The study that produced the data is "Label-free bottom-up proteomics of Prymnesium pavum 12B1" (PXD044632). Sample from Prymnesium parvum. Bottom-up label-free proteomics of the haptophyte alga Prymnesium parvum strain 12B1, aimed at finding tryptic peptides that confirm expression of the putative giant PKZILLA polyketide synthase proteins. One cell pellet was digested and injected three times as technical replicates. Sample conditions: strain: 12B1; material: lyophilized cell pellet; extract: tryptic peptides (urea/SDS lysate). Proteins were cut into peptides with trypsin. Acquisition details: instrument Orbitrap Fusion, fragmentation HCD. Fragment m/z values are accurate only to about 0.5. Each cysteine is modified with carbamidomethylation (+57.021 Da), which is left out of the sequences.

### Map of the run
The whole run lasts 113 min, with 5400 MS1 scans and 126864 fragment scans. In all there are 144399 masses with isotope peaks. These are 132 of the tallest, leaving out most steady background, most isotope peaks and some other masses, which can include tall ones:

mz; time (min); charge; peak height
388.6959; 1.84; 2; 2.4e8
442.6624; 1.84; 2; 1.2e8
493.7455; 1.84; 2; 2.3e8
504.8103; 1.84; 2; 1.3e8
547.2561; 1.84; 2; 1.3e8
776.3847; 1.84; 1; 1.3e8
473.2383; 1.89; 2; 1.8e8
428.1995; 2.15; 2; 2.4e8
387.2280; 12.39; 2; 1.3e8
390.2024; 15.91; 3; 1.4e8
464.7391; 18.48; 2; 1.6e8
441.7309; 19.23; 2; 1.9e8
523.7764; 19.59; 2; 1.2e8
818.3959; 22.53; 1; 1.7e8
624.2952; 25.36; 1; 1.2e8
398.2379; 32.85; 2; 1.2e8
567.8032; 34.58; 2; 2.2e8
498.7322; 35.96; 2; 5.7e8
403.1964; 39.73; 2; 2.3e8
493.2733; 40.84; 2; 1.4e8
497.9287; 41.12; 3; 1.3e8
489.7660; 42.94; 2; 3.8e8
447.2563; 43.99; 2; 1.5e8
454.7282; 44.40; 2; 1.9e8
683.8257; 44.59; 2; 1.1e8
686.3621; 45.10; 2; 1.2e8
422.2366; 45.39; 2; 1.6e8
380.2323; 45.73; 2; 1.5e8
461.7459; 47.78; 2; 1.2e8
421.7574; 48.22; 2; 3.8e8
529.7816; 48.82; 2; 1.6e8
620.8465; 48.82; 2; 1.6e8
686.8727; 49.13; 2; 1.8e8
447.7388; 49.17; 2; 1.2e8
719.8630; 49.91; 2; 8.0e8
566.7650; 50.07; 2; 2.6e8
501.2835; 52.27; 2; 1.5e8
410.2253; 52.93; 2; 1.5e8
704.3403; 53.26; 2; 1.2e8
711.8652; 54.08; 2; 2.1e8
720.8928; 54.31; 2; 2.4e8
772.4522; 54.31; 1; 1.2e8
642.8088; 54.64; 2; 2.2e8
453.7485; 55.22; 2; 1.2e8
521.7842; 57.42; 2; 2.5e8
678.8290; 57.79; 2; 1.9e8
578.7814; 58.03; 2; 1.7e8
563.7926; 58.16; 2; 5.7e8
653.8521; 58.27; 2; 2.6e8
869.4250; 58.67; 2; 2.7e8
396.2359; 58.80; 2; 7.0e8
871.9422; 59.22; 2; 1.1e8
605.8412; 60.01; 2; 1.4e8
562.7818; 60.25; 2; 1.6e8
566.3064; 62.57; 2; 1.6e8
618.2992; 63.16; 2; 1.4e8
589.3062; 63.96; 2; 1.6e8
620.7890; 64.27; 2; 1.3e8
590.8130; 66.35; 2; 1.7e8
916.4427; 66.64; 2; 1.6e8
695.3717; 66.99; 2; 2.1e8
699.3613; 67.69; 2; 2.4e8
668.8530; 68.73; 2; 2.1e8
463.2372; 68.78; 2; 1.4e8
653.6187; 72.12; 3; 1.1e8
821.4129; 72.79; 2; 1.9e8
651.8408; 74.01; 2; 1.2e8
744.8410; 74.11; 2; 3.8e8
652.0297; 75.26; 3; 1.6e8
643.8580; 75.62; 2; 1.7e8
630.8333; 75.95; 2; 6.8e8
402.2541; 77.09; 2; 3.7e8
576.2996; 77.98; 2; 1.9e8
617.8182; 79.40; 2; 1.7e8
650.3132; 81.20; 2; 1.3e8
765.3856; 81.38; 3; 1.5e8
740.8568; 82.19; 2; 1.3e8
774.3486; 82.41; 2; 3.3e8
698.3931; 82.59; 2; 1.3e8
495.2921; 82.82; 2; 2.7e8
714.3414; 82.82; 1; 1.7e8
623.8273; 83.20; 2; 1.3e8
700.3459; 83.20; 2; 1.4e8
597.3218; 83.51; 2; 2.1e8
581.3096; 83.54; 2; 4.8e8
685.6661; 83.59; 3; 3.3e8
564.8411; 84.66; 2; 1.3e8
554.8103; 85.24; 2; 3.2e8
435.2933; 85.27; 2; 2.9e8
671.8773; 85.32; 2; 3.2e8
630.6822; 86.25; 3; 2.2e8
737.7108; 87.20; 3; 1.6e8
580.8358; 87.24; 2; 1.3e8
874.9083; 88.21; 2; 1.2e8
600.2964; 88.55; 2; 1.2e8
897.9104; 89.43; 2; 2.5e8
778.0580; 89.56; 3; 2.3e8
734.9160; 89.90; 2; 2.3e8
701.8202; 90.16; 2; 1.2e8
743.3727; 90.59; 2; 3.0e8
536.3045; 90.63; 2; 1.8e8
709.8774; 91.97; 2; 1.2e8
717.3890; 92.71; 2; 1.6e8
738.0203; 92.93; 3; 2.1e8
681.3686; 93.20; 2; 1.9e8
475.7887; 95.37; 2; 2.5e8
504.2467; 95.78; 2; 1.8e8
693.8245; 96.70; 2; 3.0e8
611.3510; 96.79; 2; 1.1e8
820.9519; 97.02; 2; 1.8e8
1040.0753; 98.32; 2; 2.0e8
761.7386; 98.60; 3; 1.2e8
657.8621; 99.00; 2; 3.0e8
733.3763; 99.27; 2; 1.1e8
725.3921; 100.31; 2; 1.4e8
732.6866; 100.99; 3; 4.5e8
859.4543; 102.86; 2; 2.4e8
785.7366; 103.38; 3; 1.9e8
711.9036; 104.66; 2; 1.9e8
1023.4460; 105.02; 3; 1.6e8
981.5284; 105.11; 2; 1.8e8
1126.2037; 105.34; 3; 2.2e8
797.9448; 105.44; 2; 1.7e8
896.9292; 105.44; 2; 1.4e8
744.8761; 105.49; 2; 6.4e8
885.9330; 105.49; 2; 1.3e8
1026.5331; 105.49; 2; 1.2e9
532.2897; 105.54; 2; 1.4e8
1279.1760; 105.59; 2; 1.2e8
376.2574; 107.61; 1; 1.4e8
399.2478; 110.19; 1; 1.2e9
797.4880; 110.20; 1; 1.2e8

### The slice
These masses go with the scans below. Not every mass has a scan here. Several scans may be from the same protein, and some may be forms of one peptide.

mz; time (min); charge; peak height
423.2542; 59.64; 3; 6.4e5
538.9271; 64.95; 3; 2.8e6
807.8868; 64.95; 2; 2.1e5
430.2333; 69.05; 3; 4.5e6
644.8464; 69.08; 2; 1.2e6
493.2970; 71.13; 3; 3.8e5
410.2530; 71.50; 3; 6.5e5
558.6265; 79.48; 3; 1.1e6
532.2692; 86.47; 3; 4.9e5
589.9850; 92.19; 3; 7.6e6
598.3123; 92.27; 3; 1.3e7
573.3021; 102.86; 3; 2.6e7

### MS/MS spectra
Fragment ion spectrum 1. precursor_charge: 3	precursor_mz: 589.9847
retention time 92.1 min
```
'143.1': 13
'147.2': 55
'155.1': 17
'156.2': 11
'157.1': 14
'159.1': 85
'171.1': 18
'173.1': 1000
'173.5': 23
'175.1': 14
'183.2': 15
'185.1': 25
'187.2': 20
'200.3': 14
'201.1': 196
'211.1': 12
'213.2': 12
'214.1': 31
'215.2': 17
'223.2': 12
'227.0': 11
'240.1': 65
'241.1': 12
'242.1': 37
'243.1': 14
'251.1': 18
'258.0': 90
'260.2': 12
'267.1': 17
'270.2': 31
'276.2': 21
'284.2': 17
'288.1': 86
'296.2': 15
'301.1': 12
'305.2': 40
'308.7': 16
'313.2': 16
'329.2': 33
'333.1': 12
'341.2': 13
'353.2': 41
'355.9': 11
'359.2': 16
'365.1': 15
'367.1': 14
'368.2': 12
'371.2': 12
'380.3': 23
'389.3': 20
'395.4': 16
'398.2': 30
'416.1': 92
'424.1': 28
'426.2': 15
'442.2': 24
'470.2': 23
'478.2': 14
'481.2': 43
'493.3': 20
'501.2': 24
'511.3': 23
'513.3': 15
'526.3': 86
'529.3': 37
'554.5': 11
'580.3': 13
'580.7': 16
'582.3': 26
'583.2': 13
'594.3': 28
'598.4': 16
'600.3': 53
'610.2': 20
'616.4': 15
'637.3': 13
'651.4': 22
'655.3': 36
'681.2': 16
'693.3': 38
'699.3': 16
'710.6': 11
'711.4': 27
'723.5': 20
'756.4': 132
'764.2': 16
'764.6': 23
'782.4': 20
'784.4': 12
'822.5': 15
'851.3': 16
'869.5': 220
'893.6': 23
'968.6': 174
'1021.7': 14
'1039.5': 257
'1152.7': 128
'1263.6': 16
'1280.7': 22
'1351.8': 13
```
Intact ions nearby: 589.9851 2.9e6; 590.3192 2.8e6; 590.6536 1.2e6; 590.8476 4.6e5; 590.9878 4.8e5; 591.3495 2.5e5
Candidates:
* TVSAEQLAVLTEHLEK: 0.99
From: Transketolase-like pyrimidine-binding domain-containing protein (AB1Y20_007829, A0AB34ISY3)
Fragment ions:
y1 147.2
a2 173.1
b2 201.1
y2-H2O 258.0
b3-H2O 270.2
y2 276.2
b3 288.1
y3 389.3
b5-H2O 470.2
y9-H2O++ 511.3
y4 526.3
y5 655.3
b7-H2O 711.4
y6 756.4
b8-H2O 782.4
y7 869.5
y8 968.6
y9 1039.5
y10 1152.7
y11 1280.7

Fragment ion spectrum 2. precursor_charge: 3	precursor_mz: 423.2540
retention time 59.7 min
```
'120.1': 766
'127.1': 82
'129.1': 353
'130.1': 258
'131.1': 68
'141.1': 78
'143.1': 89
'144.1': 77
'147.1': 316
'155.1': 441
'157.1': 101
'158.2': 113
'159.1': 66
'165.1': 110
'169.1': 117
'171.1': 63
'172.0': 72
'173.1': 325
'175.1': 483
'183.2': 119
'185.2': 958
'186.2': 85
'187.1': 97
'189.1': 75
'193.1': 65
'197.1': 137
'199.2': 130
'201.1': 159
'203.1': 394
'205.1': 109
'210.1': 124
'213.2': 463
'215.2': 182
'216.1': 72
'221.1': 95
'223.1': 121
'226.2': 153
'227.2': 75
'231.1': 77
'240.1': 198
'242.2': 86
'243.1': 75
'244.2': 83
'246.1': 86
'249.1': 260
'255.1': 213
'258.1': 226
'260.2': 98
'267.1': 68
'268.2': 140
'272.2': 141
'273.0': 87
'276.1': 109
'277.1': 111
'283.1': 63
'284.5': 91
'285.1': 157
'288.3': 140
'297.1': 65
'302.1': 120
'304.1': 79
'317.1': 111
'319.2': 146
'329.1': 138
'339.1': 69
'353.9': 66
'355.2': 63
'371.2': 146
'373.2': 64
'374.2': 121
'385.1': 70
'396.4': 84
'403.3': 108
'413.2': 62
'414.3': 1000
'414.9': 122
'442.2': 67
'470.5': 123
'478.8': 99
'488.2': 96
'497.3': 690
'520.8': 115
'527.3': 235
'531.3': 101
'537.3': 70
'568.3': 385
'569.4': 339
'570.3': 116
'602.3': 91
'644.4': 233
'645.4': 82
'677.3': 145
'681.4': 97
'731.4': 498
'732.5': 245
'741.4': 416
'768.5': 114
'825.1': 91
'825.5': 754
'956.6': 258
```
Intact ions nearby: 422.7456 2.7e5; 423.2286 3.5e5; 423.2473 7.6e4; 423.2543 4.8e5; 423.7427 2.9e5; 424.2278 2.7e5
Candidates:
* VLVMGSLAPKPR: 0.99
From: MPBQ/MBSQ family SAM-binding methyltransferase profile domain-containing protein (AB1Y20_011269, A0AB34IQ18)
Fragment ions:
y1 175.1
a2 185.2
b2 213.2
y2-NH3 255.1
y2 272.2
y9++ 478.8
y4 497.3
y5 568.3
y6 681.4
y7 768.5
y8 825.5
y9 956.6

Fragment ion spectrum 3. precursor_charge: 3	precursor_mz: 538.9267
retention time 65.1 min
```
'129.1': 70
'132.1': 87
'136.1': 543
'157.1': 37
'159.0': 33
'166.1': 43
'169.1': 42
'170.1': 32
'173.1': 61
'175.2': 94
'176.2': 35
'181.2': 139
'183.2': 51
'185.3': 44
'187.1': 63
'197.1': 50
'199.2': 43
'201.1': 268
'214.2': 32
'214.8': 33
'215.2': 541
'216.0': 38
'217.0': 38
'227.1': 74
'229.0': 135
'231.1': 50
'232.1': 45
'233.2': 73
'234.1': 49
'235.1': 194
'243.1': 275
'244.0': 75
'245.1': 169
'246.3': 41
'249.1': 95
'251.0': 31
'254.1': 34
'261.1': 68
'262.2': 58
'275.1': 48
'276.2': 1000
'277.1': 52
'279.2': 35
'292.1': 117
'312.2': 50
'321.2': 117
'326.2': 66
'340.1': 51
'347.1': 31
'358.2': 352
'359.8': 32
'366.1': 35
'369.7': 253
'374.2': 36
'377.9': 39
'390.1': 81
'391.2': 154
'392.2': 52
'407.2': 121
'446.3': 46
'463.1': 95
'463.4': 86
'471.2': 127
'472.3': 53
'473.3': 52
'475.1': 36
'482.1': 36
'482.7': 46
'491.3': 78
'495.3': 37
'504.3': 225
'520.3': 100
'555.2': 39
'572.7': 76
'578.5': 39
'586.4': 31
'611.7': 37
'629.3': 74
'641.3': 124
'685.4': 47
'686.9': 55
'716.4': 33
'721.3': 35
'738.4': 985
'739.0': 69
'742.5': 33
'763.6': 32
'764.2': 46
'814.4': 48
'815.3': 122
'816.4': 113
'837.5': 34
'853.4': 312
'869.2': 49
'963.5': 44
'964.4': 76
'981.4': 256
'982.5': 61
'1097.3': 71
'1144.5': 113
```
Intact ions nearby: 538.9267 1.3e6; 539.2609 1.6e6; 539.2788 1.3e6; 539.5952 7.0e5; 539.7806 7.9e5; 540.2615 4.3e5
Candidates:
* IEDLYQDPHLDTR: 0.99
From: GDP-mannose 4,6-dehydratase (AB1Y20_007264, A0AB34IUS4)
Fragment ions:
imm Y 136.1
y1-H2O 157.1
y1 175.2
a2 215.2
b2 243.1
y2 276.2
y5++ 321.2
b3 358.2
y6++ 369.7
y3-NH3 374.2
y3 391.2
y3 isotope 392.2
b4 471.2
b4 isotope 472.3
y8++ 491.3
y4 504.3
y10++ 629.3
y5 641.3
y11++ 686.9
y6 738.4
y7 853.4
y8 981.4
y8 isotope 982.5
y9 1144.5

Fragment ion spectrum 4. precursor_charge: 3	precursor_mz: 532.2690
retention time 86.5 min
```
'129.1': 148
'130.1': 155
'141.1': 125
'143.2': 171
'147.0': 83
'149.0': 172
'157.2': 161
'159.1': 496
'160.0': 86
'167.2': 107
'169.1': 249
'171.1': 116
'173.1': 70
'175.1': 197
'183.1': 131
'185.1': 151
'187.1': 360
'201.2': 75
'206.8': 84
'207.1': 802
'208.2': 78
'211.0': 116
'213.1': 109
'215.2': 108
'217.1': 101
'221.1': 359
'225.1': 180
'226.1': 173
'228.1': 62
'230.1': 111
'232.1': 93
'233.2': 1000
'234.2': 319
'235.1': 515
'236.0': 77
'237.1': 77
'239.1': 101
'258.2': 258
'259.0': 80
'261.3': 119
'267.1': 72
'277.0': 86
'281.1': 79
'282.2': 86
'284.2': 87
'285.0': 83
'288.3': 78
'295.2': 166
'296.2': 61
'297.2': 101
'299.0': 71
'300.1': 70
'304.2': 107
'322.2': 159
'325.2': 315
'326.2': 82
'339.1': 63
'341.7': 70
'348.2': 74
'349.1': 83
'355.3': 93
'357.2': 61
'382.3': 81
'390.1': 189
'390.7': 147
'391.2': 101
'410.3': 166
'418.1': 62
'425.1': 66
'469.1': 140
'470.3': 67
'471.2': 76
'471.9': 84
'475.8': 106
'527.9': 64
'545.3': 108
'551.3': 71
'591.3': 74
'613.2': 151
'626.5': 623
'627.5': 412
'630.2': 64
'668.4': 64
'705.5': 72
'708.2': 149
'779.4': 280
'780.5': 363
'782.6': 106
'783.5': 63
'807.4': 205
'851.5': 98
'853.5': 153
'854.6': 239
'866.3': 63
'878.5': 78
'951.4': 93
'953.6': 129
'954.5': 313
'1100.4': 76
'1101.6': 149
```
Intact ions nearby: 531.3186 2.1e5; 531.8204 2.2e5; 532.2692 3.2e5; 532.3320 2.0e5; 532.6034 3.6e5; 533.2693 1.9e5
Candidates:
* FISFFSSPHEQLR: 0.90
From: Importin N-terminal domain-containing protein (AB1Y20_012544, A0AB34IKZ2)
Fragment ions:
y1-H2O 157.2
y1 175.1
a2 233.2
b2 261.3
y2 288.3
y5++ 341.7
b3 348.2
y6++ 390.1
y4 545.3
y6 779.4
y7 866.3
y8 953.6
y9 1100.4

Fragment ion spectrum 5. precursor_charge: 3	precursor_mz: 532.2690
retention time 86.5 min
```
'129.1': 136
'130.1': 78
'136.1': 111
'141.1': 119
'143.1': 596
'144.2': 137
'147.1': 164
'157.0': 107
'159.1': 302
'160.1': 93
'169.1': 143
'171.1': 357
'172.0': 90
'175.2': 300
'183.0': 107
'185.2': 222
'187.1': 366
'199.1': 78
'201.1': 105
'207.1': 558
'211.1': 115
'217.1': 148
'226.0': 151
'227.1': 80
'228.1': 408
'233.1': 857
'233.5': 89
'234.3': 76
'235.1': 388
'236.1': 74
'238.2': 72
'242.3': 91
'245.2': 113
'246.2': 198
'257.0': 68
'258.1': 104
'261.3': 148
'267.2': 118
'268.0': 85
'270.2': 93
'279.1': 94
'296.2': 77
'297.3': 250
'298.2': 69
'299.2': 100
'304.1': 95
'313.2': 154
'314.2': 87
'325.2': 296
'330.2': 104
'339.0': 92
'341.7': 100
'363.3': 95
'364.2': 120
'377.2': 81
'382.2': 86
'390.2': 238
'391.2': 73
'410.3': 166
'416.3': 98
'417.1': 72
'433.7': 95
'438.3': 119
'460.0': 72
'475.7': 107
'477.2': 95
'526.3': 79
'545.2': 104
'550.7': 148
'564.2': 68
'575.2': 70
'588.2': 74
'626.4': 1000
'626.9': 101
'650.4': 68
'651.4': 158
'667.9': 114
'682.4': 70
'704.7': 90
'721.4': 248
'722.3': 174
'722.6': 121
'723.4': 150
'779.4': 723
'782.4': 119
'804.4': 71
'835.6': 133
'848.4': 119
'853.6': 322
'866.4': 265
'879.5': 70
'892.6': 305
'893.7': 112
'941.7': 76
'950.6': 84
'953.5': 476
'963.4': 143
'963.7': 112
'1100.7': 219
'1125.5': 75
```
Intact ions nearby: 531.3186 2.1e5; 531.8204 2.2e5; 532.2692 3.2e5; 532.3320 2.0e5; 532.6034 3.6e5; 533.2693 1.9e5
Same precursor as scan 4 and at about the same time. The peaks in common include scan 4's y1, y4, y5++, y6, y6++, y7, y8 and y9.
Candidates:
* FISFFSSPHEQLR: 0.99
From: Importin N-terminal domain-containing protein (AB1Y20_012544, A0AB34IKZ2)
Fragment ions:
y1 175.2
a2 233.1
b2 261.3
y2-H2O 270.2
b3-H2O 330.2
y5++ 341.7
y6++ 390.2
y3 416.3
y7++ 433.7
y8++ or b4-H2O 477.2
y4 545.2
y9++ 550.7
y11++ 667.9
y5 682.4
y6 779.4
y7 866.4
y8 953.5
y9 1100.7

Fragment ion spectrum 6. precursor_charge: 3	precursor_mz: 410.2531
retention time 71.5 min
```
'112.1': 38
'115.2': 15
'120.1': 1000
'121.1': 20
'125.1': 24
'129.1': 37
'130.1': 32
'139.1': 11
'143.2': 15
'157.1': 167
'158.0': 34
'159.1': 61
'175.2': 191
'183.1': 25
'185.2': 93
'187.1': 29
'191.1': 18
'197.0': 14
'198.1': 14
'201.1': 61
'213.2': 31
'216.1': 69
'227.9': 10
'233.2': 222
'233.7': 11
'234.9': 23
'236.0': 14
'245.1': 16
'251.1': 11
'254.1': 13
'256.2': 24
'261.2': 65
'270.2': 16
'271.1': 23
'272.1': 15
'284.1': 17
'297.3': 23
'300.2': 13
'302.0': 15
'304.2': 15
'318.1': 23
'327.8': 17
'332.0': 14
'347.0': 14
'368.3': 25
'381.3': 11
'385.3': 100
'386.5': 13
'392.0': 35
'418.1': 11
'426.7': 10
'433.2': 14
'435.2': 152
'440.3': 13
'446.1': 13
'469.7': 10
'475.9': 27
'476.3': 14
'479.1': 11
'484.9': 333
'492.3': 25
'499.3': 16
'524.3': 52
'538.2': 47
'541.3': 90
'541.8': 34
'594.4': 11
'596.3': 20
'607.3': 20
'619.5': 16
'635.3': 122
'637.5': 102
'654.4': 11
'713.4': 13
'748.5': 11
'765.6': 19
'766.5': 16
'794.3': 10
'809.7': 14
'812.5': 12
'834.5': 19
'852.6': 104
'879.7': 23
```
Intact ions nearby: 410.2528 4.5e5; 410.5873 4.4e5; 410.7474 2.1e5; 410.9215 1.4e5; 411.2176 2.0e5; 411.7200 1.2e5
Candidates:
* FLVSQIRPLR: 0.99
From: Brix domain-containing protein (AB1Y20_020202, A0AB34JWQ9)
Fragment ions:
imm F 120.1
y1-H2O 157.1
y1 175.2
a2 233.2
b2 261.2
y3-NH3 368.3
y3 385.3
y3 isotope 386.5
y6++ 392.0
y7++ 435.2
y8-H2O++ 475.9
y8++ 484.9
y4-NH3 524.3
y4 or y9++ 541.3
y5-NH3 637.5
y7-NH3 852.6

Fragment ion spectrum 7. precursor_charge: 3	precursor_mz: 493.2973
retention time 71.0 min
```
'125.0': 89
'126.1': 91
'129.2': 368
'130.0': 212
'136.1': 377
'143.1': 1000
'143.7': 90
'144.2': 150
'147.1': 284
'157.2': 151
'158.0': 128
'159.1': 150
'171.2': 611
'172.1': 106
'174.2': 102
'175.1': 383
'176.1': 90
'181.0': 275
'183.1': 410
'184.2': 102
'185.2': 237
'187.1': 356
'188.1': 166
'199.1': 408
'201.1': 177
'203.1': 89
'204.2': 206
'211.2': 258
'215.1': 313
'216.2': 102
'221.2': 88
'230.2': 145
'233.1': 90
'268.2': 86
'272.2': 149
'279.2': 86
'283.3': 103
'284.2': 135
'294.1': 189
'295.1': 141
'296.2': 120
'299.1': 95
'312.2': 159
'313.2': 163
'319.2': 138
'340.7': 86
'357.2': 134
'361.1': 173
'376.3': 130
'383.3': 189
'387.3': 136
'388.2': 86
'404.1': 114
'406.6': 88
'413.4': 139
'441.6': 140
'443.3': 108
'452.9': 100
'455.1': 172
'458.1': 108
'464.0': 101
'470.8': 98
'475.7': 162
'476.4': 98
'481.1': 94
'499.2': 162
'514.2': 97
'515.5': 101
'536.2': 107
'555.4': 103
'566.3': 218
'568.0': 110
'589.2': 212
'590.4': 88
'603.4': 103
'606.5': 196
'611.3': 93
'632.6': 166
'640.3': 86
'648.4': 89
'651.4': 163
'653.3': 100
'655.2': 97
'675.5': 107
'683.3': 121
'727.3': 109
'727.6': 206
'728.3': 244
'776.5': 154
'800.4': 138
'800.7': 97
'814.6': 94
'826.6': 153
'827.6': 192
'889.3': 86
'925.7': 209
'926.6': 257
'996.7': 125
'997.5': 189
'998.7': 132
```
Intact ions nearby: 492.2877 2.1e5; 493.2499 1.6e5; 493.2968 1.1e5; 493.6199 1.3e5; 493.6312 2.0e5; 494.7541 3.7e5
Candidates:
* GLPTIAVVGRPNVGK: 0.99
From: GTPase Der (AB1Y20_018998, A0AB34JQ18)
Fragment ions:
y1-H2O 129.2
a2 143.1
y1 147.1
b2 171.2
y2-NH3 187.1
y2 204.2
b3 268.2
b8++ 376.3
y11++ 555.4
y8 826.6
y9 925.7
y10 996.7

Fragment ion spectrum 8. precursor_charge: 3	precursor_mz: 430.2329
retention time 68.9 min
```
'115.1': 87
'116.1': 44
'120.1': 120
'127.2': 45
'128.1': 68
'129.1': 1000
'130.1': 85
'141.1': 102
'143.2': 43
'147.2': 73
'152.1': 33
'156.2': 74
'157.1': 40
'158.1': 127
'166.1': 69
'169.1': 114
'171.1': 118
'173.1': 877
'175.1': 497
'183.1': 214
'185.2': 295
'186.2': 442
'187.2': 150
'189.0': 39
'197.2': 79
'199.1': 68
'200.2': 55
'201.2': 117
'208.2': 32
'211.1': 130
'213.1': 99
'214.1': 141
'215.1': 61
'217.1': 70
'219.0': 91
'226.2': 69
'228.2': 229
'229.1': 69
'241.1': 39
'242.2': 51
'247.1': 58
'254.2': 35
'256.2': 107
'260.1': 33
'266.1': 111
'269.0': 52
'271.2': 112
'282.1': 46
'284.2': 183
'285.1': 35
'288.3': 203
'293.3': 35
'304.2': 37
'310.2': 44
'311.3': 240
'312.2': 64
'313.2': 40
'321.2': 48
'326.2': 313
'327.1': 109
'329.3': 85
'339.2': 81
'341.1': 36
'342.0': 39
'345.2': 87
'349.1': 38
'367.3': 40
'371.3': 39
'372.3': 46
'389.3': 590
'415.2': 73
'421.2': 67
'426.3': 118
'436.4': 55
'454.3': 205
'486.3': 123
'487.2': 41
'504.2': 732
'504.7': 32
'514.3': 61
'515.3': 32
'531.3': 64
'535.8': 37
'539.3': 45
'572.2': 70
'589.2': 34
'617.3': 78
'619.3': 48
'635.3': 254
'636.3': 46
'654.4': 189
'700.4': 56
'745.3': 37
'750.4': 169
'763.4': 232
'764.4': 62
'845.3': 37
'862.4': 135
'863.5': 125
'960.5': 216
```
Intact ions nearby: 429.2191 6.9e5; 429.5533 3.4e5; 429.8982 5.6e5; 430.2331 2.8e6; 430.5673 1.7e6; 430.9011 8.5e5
Candidates:
* SLKPLDMDTLR: 0.99
From: Transketolase-like pyrimidine-binding domain-containing protein (AB1Y20_007829, A0AB34ISY3)
Fragment ions:
y1-NH3 158.1
a2 173.1
y1 175.1
b2-H2O 183.1
b2 201.2
b4++ 214.1
y2-NH3 271.2
y2 288.3
b3-H2O 311.3
b3 329.3
y3-H2O 371.3
y3-NH3 372.3
y3 389.3
b4 426.3
y4-H2O 486.3
y4 504.2
b5 539.3
y5 635.3
b6 654.4
y6 750.4
y8 960.5

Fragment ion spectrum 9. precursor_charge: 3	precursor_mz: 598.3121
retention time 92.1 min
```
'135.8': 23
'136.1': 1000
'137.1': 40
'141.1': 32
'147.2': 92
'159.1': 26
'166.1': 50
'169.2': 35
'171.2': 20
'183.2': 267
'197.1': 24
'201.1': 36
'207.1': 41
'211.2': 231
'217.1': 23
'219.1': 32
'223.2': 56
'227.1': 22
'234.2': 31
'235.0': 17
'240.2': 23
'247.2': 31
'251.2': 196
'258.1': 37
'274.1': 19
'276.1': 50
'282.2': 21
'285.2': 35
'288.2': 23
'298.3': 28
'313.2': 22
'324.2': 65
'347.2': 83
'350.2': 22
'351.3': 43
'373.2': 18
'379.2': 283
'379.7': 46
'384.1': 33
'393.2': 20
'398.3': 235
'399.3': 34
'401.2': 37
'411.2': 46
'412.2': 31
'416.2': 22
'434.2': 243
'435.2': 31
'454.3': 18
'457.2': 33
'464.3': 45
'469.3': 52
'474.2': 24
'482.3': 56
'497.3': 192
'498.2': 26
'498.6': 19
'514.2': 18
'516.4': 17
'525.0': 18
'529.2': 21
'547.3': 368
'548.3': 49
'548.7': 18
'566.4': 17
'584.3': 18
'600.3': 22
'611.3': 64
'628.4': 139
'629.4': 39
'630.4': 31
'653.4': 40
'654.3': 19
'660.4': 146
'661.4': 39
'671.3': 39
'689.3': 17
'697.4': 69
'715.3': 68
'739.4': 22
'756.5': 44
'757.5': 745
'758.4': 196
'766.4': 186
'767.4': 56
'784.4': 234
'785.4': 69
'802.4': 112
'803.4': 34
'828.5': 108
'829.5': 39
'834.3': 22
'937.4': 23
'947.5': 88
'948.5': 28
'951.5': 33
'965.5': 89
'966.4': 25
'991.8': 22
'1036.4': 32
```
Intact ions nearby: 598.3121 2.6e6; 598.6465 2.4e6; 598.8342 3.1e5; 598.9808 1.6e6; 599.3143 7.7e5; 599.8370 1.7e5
Candidates:
* IHFVMSSYAPIISAEK: 0.99
From: Tubulin alpha chain (AB1Y20_015867, A0AB34K1P5)
Fragment ions:
imm Y 136.1
y1 147.2
a2 223.2
b2 251.2
y2-H2O 258.1
y2 276.1
y3 347.2
y7++ 379.2
b3 398.3
b3 isotope 399.3
y4-H2O 416.2
y4 434.2
y4 isotope 435.2
b4 497.3
b4 isotope 498.2
y5 547.3
y5 isotope 548.3
b5 628.4
b5 isotope 629.4
y6 660.4
y6 isotope 661.4
b6-H2O 697.4
y7 757.5
y7 isotope 758.4
b7-H2O 784.4
b7-H2O isotope 785.4
b7 802.4
b7 isotope 803.4
y8 828.5
y8 isotope 829.5
b8-H2O 947.5
b8-H2O isotope 948.5
b8 965.5
b8 isotope 966.4

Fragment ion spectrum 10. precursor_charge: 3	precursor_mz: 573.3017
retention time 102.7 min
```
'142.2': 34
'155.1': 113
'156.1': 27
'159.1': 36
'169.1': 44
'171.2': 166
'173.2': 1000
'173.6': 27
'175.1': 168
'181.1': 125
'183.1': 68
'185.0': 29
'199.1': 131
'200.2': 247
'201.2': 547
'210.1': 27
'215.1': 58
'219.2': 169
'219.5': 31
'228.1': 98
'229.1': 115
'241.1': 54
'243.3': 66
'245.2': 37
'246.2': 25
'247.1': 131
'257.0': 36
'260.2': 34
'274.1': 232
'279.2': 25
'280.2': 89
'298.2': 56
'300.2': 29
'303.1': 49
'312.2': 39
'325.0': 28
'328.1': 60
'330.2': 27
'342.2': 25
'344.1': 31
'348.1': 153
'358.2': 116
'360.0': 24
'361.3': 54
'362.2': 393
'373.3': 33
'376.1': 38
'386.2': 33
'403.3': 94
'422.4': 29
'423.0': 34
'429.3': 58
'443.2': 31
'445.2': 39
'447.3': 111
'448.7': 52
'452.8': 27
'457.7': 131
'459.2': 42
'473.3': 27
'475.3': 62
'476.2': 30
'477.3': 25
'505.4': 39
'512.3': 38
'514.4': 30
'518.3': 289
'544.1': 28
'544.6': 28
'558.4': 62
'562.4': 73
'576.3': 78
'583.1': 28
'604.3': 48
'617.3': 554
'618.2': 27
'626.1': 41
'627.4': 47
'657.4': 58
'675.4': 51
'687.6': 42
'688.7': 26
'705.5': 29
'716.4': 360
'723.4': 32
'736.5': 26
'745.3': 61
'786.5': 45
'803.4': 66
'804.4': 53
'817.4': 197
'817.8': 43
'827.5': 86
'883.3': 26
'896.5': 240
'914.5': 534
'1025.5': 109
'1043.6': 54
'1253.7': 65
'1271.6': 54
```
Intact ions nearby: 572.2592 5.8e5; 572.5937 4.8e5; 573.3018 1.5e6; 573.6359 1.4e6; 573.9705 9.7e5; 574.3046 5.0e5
Candidates:
* TVFVDLEPTVVDEVR: 0.99
From: Tubulin alpha chain (AB1Y20_015867, A0AB34K1P5)
Fragment ions:
a2 173.2
y1 175.1
b2-H2O 183.1
b2 201.2
y2 274.1
b3-H2O 330.2
b3 348.1
y3-NH3 386.2
y3 403.3
b4-H2O 429.3
b4 447.3
y8++ 457.7
y4 518.3
b5 562.4
y5 617.3
y5 isotope 618.2
b6-H2O 657.4
b6 675.4
y6 716.4
b7-H2O 786.5
y7 817.4
y8-H2O 896.5
y8 914.5
y9-H2O 1025.5
y9 1043.6
y11 1271.6

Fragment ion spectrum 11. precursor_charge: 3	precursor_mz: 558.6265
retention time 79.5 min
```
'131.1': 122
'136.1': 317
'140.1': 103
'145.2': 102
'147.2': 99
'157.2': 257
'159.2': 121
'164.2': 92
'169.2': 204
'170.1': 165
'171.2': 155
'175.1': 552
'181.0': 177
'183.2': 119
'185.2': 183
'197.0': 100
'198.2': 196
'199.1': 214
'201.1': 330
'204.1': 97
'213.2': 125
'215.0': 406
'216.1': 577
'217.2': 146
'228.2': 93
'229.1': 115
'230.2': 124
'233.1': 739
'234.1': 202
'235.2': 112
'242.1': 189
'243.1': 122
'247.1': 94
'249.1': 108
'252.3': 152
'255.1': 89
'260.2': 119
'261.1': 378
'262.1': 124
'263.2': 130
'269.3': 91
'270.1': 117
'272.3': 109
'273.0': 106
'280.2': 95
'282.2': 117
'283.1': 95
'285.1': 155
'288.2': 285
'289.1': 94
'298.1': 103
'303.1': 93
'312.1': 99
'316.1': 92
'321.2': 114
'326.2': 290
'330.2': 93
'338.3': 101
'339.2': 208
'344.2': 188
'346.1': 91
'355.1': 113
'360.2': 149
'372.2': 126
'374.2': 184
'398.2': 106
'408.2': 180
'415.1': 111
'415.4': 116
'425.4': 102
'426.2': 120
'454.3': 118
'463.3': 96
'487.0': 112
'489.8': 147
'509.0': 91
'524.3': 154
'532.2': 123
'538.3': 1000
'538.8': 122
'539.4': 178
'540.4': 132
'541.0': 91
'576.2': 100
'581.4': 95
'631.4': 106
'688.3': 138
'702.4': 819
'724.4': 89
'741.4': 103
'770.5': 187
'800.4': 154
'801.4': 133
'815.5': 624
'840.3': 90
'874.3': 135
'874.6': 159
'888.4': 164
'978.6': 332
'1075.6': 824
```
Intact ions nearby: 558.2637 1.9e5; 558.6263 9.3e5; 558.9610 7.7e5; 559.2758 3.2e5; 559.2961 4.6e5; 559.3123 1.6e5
Candidates:
* AGSQVGVPYIYNHLR: 0.99
From: Transmembrane 9 superfamily member (AB1Y20_018718, A0AB34JSY5)
Fragment ions:
imm Y 136.1
y1-H2O 157.2
y1 175.1
b3-H2O 198.2
b3 216.1
y2 288.2
b4-H2O 326.2
b4 344.2
b5-NH3 426.2
b10++ or y12+++ 487.0
y7++ 489.8
y8++ 538.3
b7-H2O 581.4
y5 702.4
y6 815.5
y7 978.6
y8 1075.6

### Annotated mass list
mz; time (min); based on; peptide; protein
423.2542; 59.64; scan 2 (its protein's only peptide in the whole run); VLVMGSLAPKPR; MPBQ/MBSQ family SAM-binding methyltransferase profile domain-containing protein (A0AB34IQ18) (rests on one peptide)
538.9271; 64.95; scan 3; IEDLYQDPHLDTR; GDP-mannose 4,6-dehydratase (A0AB34IUS4)
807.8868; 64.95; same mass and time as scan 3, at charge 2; IEDLYQDPHLDTR; GDP-mannose 4,6-dehydratase (A0AB34IUS4)
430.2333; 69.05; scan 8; SLKPLDMDTLR; Transketolase-like pyrimidine-binding domain-containing protein (A0AB34ISY3)
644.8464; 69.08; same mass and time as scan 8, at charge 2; SLKPLDMDTLR; Transketolase-like pyrimidine-binding domain-containing protein (A0AB34ISY3)
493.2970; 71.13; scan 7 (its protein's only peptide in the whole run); GLPTIAVVGRPNVGK; GTPase Der (A0AB34JQ18) (rests on one peptide)
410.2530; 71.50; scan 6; FLVSQIRPLR; Brix domain-containing protein (A0AB34JWQ9)
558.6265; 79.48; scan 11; AGSQVGVPYIYNHLR; Transmembrane 9 superfamily member (A0AB34JSY5)
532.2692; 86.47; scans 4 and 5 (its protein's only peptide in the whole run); FISFFSSPHEQLR; Importin N-terminal domain-containing protein (A0AB34IKZ2) (rests on one peptide)
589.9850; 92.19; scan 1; TVSAEQLAVLTEHLEK; Transketolase-like pyrimidine-binding domain-containing protein (A0AB34ISY3)
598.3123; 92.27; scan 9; IHFVMSSYAPIISAEK; Tubulin alpha chain (A0AB34K1P5)
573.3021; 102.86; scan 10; TVFVDLEPTVVDEVR; Tubulin alpha chain (A0AB34K1P5)

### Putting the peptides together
- Scans 1 and 8: 2 peptides of Transketolase-like pyrimidine-binding domain-containing protein (AB1Y20_007829, A0AB34ISY3). These scans cover residues 442-457 and 709-719 of its 799 residues.
- Scans 9 and 10: 2 peptides of Tubulin alpha chain (AB1Y20_015867, A0AB34K1P5). These scans cover residues 120-134 and 320-335 of its 506 residues.